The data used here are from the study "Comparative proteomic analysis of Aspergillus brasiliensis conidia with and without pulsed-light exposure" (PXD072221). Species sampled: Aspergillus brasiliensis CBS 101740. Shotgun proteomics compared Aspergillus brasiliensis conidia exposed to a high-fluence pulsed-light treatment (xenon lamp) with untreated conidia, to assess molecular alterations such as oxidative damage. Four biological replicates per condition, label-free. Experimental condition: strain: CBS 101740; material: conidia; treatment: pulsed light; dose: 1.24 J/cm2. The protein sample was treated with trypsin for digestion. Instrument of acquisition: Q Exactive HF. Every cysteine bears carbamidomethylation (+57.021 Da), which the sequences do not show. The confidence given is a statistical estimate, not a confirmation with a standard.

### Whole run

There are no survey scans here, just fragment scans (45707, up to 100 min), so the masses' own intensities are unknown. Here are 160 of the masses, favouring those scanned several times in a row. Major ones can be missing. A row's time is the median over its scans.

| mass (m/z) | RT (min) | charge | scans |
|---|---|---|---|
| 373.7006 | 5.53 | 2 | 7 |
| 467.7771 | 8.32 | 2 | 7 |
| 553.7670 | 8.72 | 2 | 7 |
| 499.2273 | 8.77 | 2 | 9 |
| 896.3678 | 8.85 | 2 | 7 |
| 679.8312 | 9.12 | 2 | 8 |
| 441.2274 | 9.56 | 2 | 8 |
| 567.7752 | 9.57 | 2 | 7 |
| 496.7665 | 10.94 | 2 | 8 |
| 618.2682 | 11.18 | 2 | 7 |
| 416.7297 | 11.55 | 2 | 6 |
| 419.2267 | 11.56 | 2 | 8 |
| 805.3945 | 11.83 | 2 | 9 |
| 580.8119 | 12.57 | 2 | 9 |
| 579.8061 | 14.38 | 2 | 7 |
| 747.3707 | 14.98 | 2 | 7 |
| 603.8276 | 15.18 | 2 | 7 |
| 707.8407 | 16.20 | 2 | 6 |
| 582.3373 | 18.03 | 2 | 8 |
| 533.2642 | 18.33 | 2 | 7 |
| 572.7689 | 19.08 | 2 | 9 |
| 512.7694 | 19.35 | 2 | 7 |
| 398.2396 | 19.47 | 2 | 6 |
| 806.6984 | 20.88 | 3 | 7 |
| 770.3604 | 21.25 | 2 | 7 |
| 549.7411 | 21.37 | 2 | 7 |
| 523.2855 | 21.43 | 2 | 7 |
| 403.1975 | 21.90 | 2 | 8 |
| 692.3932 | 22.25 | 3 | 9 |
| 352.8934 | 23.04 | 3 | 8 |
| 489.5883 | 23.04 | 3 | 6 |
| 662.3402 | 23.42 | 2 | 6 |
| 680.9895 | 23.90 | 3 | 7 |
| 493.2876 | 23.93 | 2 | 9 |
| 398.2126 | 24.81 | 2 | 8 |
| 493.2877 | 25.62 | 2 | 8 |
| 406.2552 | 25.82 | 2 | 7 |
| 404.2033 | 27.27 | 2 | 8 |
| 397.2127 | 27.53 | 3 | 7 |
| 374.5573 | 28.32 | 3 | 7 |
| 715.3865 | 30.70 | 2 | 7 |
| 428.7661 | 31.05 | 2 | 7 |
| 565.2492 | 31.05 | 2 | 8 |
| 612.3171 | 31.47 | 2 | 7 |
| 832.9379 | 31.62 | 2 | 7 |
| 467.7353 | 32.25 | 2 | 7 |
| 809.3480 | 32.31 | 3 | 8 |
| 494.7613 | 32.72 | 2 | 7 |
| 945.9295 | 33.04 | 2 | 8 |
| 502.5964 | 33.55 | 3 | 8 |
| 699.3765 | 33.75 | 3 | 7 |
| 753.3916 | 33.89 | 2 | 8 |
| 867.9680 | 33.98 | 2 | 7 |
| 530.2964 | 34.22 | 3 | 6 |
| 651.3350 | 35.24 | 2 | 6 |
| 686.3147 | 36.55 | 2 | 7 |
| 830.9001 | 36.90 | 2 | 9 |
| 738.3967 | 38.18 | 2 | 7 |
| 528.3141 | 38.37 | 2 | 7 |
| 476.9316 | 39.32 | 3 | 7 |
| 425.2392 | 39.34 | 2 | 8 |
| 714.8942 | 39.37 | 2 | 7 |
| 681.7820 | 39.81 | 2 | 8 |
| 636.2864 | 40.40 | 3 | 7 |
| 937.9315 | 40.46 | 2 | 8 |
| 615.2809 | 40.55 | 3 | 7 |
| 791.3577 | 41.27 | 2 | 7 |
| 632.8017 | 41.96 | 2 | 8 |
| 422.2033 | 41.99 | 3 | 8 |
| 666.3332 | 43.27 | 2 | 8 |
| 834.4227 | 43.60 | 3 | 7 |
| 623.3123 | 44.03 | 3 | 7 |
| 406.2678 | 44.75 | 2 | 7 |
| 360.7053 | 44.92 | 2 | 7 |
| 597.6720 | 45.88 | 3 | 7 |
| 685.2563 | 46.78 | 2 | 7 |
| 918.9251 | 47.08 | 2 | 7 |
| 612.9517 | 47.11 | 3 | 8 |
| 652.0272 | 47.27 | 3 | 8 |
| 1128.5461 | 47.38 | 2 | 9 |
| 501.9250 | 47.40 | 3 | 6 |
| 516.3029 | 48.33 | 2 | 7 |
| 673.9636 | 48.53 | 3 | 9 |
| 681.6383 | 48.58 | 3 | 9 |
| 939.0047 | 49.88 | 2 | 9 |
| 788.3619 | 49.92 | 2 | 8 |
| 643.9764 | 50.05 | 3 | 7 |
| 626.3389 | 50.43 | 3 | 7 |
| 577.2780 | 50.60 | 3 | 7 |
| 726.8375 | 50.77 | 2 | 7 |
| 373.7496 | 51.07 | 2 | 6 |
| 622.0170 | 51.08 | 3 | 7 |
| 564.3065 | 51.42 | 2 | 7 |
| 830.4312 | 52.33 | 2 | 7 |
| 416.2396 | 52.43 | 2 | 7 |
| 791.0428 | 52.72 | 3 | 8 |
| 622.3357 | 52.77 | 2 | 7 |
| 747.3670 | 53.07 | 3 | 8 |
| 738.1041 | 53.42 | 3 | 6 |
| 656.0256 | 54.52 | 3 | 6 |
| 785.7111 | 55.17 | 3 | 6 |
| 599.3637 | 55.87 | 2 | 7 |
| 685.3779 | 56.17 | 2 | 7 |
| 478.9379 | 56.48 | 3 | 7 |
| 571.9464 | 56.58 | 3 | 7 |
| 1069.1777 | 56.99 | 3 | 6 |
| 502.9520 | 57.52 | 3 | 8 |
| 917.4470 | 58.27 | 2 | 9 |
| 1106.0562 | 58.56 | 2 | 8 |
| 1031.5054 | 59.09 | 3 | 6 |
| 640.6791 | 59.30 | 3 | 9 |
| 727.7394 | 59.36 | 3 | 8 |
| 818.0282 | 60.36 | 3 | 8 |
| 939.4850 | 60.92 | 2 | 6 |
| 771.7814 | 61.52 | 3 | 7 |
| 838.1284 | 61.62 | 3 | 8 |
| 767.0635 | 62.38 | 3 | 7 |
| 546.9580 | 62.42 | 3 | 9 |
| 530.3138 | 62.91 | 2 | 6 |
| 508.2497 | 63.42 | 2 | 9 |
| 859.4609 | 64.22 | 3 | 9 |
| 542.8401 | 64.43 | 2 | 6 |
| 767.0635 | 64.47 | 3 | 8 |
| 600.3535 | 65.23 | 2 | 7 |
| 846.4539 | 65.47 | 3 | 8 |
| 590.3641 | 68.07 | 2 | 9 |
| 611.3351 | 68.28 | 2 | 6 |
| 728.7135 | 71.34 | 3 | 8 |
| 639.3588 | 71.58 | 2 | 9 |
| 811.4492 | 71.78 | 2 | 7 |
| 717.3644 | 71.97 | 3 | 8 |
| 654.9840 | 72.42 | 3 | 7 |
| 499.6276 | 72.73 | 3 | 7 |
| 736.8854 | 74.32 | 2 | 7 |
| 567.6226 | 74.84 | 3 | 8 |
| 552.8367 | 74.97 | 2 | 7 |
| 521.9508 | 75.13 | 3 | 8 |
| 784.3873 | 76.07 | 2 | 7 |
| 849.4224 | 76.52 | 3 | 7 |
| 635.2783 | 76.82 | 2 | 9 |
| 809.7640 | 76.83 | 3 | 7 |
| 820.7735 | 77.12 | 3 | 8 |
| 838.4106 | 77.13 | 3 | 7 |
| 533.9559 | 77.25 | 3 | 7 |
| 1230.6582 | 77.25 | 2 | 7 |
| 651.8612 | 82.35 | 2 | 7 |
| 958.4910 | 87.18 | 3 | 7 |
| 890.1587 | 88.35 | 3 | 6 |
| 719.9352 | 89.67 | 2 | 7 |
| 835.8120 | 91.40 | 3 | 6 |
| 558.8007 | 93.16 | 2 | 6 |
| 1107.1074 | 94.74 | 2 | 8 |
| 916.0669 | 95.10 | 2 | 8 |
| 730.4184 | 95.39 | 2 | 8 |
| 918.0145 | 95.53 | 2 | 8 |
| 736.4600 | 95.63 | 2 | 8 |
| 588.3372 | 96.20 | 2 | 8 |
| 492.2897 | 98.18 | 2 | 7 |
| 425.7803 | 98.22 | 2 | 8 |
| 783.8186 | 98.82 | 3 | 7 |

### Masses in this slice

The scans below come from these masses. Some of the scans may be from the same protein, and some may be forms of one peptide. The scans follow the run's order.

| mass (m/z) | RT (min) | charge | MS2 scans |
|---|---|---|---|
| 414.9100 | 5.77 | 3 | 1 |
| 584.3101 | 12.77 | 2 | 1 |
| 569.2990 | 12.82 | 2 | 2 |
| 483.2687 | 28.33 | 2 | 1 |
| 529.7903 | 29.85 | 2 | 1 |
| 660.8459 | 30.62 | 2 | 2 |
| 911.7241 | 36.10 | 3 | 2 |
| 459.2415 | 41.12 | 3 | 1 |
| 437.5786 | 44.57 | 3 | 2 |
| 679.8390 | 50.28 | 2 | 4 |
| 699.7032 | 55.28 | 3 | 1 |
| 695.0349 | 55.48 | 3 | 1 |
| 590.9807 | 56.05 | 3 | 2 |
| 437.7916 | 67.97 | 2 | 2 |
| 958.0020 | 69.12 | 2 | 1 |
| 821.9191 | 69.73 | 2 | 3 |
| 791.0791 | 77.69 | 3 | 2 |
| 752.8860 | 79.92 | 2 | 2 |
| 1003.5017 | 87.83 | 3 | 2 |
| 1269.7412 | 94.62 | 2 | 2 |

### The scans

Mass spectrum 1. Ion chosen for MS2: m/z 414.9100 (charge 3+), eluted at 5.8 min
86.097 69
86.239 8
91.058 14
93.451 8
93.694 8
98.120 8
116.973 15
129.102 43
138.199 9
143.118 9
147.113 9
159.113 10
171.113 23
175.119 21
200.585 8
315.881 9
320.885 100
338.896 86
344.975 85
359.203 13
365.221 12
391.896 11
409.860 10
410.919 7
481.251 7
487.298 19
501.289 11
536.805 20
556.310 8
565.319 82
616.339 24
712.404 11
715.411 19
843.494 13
What each peak is:
175.119  y1 +R
359.203  y3 +PS
487.298  y4 +K
616.339  y5 +E
715.411  y6 +V
501.289  y9²⁺ +GSK[Methyl]
536.805  y10²⁺ +A
565.319  y11²⁺ +G
171.113  b2 +IG
556.310  y11-H2O²⁺
143.118  a2
86.097  imm(L/I)
Likeliest peptide: IGAGSK[Methyl]VEKPSR
Match confidence: 80%

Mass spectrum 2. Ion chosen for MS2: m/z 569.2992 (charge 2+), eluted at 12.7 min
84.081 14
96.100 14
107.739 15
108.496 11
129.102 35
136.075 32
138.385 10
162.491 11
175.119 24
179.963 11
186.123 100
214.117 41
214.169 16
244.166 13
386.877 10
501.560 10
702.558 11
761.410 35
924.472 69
What each peak is:
175.119  y1 +R
761.410  y6
924.472  y7 +Y
214.117  b2 +NV
186.123  a2
84.081  imm(K-NH3)
136.075  imm(Y)
Likeliest peptide: NVYTEEVKR
Match confidence: 90%

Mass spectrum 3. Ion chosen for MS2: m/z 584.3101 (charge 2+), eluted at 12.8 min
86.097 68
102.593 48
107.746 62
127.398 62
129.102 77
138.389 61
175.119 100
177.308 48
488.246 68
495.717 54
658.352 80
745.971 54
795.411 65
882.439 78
What each peak is:
175.119  y1 +R
488.246  y4 +PTD
658.352  y6 +AV
795.411  y7 +H
882.439  y8 +S
86.097  imm(L/I)
Likeliest peptide: TAISHAVPTDR
Match confidence: 98%

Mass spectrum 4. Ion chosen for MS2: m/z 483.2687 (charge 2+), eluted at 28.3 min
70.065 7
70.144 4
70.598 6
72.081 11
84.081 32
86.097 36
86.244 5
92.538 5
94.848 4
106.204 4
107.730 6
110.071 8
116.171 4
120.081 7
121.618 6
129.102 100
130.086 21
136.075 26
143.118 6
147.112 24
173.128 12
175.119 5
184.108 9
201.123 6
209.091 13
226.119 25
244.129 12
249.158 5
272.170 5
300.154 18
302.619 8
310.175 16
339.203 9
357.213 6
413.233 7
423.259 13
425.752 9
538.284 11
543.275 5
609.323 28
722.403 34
What each peak is:
147.112  y1 +K
310.175  y2 +Y
423.259  y3 +L
538.284  y4 +D
609.323  y5 +A
722.403  y6 +L
425.752  y7²⁺ +K
244.129  b2 +DK
357.213  b3 +L
543.275  b5 +AD
129.102  y1-H2O
130.086  y1-NH3
226.119  b2-H2O
339.203  b3-H2O
300.154  int. LAD
84.081  imm(K-NH3)
86.097  imm(L/I)
136.075  imm(Y)
Likeliest peptide: DKLADLYK
Match confidence: 99%

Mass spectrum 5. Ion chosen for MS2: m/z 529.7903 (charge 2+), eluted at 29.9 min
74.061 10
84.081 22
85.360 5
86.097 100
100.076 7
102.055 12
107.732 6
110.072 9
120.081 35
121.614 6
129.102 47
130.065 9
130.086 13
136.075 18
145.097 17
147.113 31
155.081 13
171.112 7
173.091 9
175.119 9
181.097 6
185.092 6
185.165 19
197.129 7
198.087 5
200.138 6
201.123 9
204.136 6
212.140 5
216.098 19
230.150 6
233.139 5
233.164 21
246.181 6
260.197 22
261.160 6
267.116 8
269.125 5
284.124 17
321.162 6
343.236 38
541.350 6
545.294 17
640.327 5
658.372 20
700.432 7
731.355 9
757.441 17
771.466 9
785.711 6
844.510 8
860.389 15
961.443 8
What each peak is:
147.113  y1 +K
246.181  y2 +V
343.236  y3 +P
545.294  y5 +SD
658.372  y6 +L
757.441  y7 +V
173.091  b2 +AT
129.102  y1-H2O
130.086  y1-NH3
155.081  b2-H2O
284.124  b3-H2O
145.097  a2
197.129  int. PV
201.123  int. LS
74.061  imm(T)
84.081  imm(K-NH3)
86.097  imm(L/I)
102.055  imm(E)
Likeliest peptide: ATEVLSDPVK
Match confidence: 99%

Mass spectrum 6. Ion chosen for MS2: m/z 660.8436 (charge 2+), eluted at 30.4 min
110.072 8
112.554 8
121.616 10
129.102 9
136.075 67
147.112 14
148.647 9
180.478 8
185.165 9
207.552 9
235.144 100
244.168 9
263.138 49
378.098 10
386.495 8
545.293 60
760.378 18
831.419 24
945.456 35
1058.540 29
What each peak is:
147.112  y1 +K
545.293  y5
760.378  y7 +SQ
831.419  y8 +A
945.456  y9 +N
1058.540  y10 +I
263.138  b2 +YV
129.102  y1-H2O
235.144  a2
136.075  imm(Y)
Likeliest peptide: YVINASQPVSDK
Match confidence: 99%

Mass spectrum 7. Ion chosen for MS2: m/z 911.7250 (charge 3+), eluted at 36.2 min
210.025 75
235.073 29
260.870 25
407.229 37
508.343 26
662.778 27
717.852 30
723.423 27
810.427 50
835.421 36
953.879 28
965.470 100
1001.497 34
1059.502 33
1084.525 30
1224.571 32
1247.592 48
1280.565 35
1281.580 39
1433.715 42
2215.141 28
What each peak is: none
Likeliest peptide: no confident match

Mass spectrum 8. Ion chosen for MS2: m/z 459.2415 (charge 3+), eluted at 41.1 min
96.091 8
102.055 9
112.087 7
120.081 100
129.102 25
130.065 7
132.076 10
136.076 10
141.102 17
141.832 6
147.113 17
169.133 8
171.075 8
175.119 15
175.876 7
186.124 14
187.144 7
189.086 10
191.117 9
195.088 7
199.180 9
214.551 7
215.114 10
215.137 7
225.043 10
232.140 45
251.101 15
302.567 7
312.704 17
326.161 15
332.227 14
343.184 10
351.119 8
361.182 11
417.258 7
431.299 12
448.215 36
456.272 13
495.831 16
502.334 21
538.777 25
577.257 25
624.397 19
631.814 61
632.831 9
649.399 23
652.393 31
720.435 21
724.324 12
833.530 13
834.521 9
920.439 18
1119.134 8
What each peak is:
175.119  y1 +R
232.140  y2 +G
361.182  y3 +E
448.215  y4 +S
577.257  y5 +E
724.324  y6 +F
920.439  y8 +PV
538.777  y9²⁺ +R
631.814  y10²⁺ +W
456.272  b3 +LWR
652.393  b5 +PV
215.114  y2-NH3
624.397  a5
102.055  imm(E)
112.087  imm(R-NH3)
120.081  imm(F)
Likeliest peptide: LWRPVFESEGR
Match confidence: 99%
Probable second peptide in the scan: NQSTIIAFAVGKK (3+, m/z 459.60): y1 147.113, y3 332.227, y4 431.299, y5 502.334, y6 649.399, y7 720.435

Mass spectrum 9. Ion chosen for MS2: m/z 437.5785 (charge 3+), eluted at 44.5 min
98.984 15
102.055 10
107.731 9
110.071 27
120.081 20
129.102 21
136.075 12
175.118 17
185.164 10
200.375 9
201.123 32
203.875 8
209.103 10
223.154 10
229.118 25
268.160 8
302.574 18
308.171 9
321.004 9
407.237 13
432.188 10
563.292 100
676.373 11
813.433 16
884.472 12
What each peak is:
175.118  y1 +R
563.292  y5
676.373  y6 +I
813.433  y7 +H
884.472  y8 +A
229.118  b2 +VE
201.123  a2
209.103  int. AH
308.171  int. VAH
407.237  int. VVAH
102.055  imm(E)
110.071  imm(H)
120.081  imm(F)
Likeliest peptide: VEVVAHIPFSGR
Match confidence: 99%

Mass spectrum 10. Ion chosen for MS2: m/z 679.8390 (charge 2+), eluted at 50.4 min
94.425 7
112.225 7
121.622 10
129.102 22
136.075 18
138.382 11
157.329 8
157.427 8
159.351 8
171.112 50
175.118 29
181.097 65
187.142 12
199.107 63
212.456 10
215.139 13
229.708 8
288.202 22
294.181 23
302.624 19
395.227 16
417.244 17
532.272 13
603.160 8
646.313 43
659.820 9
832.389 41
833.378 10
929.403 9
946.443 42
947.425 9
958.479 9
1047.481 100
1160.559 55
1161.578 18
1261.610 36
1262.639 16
What each peak is: none
Likeliest peptide: unassigned

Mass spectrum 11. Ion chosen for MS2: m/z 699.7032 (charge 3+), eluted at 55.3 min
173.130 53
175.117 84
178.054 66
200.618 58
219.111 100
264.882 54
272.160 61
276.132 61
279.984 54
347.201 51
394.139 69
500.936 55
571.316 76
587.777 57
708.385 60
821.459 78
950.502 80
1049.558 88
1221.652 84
What each peak is:
175.117  y1 +R
571.316  y5
821.459  y7 +LH
950.502  y8 +E
1049.558  y9 +V
1221.652  y11 +TA
219.111  b2 +FA
276.132  b3 +G
272.160  int. TGL
Likeliest peptide: FAGVETTGLTAVELHTTPPR
Match confidence: 90%

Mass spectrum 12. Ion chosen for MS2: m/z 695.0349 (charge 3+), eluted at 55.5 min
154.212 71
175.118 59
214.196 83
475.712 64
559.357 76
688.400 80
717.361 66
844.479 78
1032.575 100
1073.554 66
What each peak is:
175.118  y1 +R
559.357  y5
688.400  y6 +E
844.479  y8 +GV
1032.575  y10 +ST
Likeliest peptide: GPLGHLQNYASTGVEIGTIR
Match confidence: 90%

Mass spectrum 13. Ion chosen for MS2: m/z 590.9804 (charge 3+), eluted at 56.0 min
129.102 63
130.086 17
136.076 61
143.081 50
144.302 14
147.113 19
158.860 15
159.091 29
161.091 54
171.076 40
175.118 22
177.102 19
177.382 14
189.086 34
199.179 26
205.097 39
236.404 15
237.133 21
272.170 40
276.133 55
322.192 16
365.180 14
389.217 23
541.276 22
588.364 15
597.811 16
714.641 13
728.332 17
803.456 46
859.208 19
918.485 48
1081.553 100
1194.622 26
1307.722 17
What each peak is:
147.113  y1 +K
588.364  y5
803.456  y7 +SQ
918.485  y8 +D
1081.553  y9 +Y
541.276  y9²⁺
1194.622  y10 +I
597.811  y10²⁺
1307.722  y11 +L
189.086  b2 +ST
129.102  y1-H2O
130.086  y1-NH3
171.076  b2-H2O
161.091  a2
177.102  int. GF-CO
205.097  int. GF
276.133  int. GFA
389.217  int. GFAL
136.076  imm(Y)
Likeliest peptide: STGFALIYDSQEALKK
Match confidence: 99%

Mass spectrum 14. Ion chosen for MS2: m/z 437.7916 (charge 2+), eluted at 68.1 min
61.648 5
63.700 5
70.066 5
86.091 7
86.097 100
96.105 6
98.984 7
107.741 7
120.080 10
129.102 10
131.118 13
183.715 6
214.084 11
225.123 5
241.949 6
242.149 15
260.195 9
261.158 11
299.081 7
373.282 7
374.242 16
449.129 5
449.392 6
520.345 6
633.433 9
What each peak is:
260.195  y2 +LK
373.282  y3 +L
520.345  y4 +F
633.433  y5 +L
242.149  b2 +IQ
129.102  y1-H2O
225.123  b2-NH3
261.158  int. LF
374.242  int. LFL
86.097  imm(L/I)
120.080  imm(F)
Likeliest peptide: IQLFLLK
Match confidence: 75%

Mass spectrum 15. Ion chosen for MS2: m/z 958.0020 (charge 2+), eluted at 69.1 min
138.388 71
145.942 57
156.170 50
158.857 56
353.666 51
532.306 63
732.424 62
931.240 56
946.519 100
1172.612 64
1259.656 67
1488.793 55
What each peak is:
532.306  y5
732.424  y7 +SI
946.519  y9 +DV
1488.793  y14
Likeliest peptide: LSPETQEAIDVSISNIAK
Match confidence: 60%

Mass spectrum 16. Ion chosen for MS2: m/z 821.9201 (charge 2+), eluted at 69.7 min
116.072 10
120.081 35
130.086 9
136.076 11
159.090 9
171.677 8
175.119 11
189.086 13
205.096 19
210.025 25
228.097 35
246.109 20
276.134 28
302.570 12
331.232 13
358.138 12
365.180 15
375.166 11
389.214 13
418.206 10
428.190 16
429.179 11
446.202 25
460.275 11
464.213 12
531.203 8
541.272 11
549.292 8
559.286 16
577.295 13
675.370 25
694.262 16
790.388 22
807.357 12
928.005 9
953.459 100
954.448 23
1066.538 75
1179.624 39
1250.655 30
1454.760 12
Compared with scan 13, the neutral mass is about 128.09 Da lighter. Shared peaks include that scan's b2. Moved by the same mass: scan 13's y5 to 460.275 (y4 here), y7 to 675.370 (y6 here), y8 to 790.388 (y7 here), y9 to 953.459 (y8 here), y10 to 1066.538 (y9 here).
What each peak is:
331.232  y3 +ALK
460.275  y4 +E
675.370  y6 +SQ
790.388  y7 +D
953.459  y8 +Y
1066.538  y9 +I
1179.624  y10 +L
1250.655  y11 +A
1454.760  y13 +GF
189.086  b2 +ST
246.109  b3 +G
464.213  b5 +FA
577.295  b6 +L
130.086  y1-NH3
228.097  b3-H2O
375.166  b4-H2O
446.202  b5-H2O
559.286  b6-H2O
205.096  int. GF
276.134  int. GFA
389.214  int. GFAL
120.081  imm(F)
136.076  imm(Y)
Likeliest peptide: STGFALIYDSQEALK
Match confidence: 99%

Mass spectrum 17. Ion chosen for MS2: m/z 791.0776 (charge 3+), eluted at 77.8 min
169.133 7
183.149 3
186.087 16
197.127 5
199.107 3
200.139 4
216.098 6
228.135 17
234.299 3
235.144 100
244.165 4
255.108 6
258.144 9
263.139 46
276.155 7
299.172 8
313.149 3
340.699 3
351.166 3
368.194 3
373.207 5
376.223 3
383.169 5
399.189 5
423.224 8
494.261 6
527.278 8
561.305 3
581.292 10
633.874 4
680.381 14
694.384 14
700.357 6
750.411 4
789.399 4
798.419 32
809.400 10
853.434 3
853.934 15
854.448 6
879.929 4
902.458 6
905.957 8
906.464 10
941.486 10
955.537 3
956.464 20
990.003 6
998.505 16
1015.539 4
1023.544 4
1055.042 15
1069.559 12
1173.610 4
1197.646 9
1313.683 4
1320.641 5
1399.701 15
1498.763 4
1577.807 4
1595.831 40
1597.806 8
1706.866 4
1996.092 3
Relative to scan 6, this peptide measures about 1050.54 Da heavier. Recurring here: scan 6's b2. Moved by the same mass: that scan's y1 to 1197.646 (y10 here), y5 to 1595.831 (y14 here).
What each peak is:
276.155  y2 +EK
423.224  y3 +F
494.261  y4 +A
581.292  y5 +S
694.384  y6 +L
809.400  y7 +D
956.464  y8 +F
1069.559  y9 +I
1197.646  y10 +K
1399.701  y12 +SD
700.357  y12²⁺
1498.763  y13 +V
1595.831  y14 +P
798.419  y14²⁺
905.957  y16²⁺ +SQ
941.486  y17²⁺ +A
998.505  y18²⁺ +N
1055.042  y19²⁺ +I
263.139  b2 +YV
376.223  b3 +I
561.305  b5 +NA
258.144  y2-H2O
1577.807  y14-H2O
789.399  y14-H2O²⁺
1706.866  y15-NH3
853.434  y15-H2O²⁺
853.934  y15-NH3²⁺
990.003  y18-NH3²⁺
235.144  a2
169.133  int. PV-CO
186.087  int. NA
197.127  int. PV
200.139  int. IN-CO
216.098  int. SQ
228.135  int. IN
299.172  int. INA
313.149  int. SQP
399.189  int. PVSD
527.278  int. PVSDK
906.464  y16²⁺+i
Likeliest peptide: YVINASQPVSDKIFDLSAFEK
Match confidence: 99%

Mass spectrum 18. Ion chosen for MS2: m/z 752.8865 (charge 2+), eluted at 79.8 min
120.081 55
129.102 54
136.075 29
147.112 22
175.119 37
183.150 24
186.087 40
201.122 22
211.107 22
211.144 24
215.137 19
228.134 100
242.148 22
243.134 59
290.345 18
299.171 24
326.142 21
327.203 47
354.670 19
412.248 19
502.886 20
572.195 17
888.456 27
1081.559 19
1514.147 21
What each peak is: none
Likeliest peptide: no reliable match

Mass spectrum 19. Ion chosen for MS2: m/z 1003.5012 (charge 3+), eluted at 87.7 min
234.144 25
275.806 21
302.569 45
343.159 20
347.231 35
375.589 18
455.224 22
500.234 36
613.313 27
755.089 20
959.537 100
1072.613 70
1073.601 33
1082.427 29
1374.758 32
What each peak is:
234.144  y2 +SK
347.231  y3 +I
959.537  y9
1072.613  y10 +L
343.159  b3 +EVN
1082.427  b10
455.224  int. PSAAQ
Likeliest peptide: EVNYFGEGGEPSAAQVDSVLGDVDLIISK
Match confidence: 60%

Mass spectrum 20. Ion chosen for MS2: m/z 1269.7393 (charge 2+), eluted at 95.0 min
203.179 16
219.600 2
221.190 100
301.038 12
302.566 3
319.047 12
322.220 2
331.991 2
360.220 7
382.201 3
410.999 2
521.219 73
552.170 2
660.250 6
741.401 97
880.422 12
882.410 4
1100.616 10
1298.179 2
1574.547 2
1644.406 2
What each peak is: none
Likeliest peptide: no confident match

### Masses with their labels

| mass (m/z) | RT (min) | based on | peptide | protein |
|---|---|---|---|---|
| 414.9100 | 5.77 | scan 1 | IGAGSK[Methyl]VEKPSR (uncertain) | 40S ribosomal protein S24 (A0A1L9U4J4), if the peptide is right |
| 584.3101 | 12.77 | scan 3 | TAISHAVPTDR | O-methyltransferase C-terminal domain-containing protein (A0A1L9U783) |
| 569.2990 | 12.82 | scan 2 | NVYTEEVKR | J domain-containing protein (A0A1L9UZ19) |
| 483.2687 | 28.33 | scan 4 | DKLADLYK | 40S ribosomal protein S24 (A0A1L9U4J4) |
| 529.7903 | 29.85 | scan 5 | ATEVLSDPVK | J domain-containing protein (A0A1L9UZ19) |
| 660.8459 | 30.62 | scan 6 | YVINASQPVSDK | Ribosomal protein L22e (A0A1L9UWA8) |
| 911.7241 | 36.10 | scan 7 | unassigned | - |
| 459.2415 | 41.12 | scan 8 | LWRPVFESEGR | J domain-containing protein (A0A1L9UZ19) |
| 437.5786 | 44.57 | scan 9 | VEVVAHIPFSGR | Ribosomal protein L22e (A0A1L9UWA8) |
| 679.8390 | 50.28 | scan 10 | unassigned | - |
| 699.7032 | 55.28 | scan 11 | FAGVETTGLTAVELHTTPPR | DCG1-like protein (A0A1L9UPA2) |
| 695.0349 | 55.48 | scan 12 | GPLGHLQNYASTGVEIGTIR | O-methyltransferase C-terminal domain-containing protein (A0A1L9U783) |
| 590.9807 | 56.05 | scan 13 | STGFALIYDSQEALKK | 40S ribosomal protein S24 (A0A1L9U4J4) |
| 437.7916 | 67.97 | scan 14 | IQLFLLK (uncertain) | glycine--tRNA ligase (A0A1L9UB14), if the peptide is right |
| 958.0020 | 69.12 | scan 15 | LSPETQEAIDVSISNIAK (uncertain) | Histidine biosynthesis trifunctional protein (A0A1L9URY9), if the peptide is right |
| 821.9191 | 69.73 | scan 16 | STGFALIYDSQEALK | 40S ribosomal protein S24 (A0A1L9U4J4) |
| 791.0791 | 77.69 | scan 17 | YVINASQPVSDKIFDLSAFEK | Ribosomal protein L22e (A0A1L9UWA8) |
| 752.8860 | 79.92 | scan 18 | unassigned | - |
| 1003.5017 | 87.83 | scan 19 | EVNYFGEGGEPSAAQVDSVLGDVDLIISK (uncertain) | J domain-containing protein (A0A1L9UZ19), if the peptide is right |
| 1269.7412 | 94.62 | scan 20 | unassigned | - |

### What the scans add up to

- Scans 2, 5 and 8: 3 peptides of J domain-containing protein (ASPBRDRAFT_36090, A0A1L9UZ19). These scans cover residues 155-164, 193-203 and 423-431 of its 447 residues. Scan 19 may belong here too.
- Scans 3 and 12: 2 peptides of O-methyltransferase C-terminal domain-containing protein (ASPBRDRAFT_47586, A0A1L9U783). These scans cover residues 68-87 and 279-289 of its 423 residues.
- Scans 4, 13 and 16: 3 peptides of 40S ribosomal protein S24 (ASPBRDRAFT_48888, A0A1L9U4J4). These scans cover residues 17-24 and 44-59 of its 107 residues. Scan 1 may belong here too.
- Scans 6, 9 and 17: 3 peptides of Ribosomal protein L22e (ASPBRDRAFT_117328, A0A1L9UWA8). These scans cover residues 13-33 and 62-73 of its 127 residues.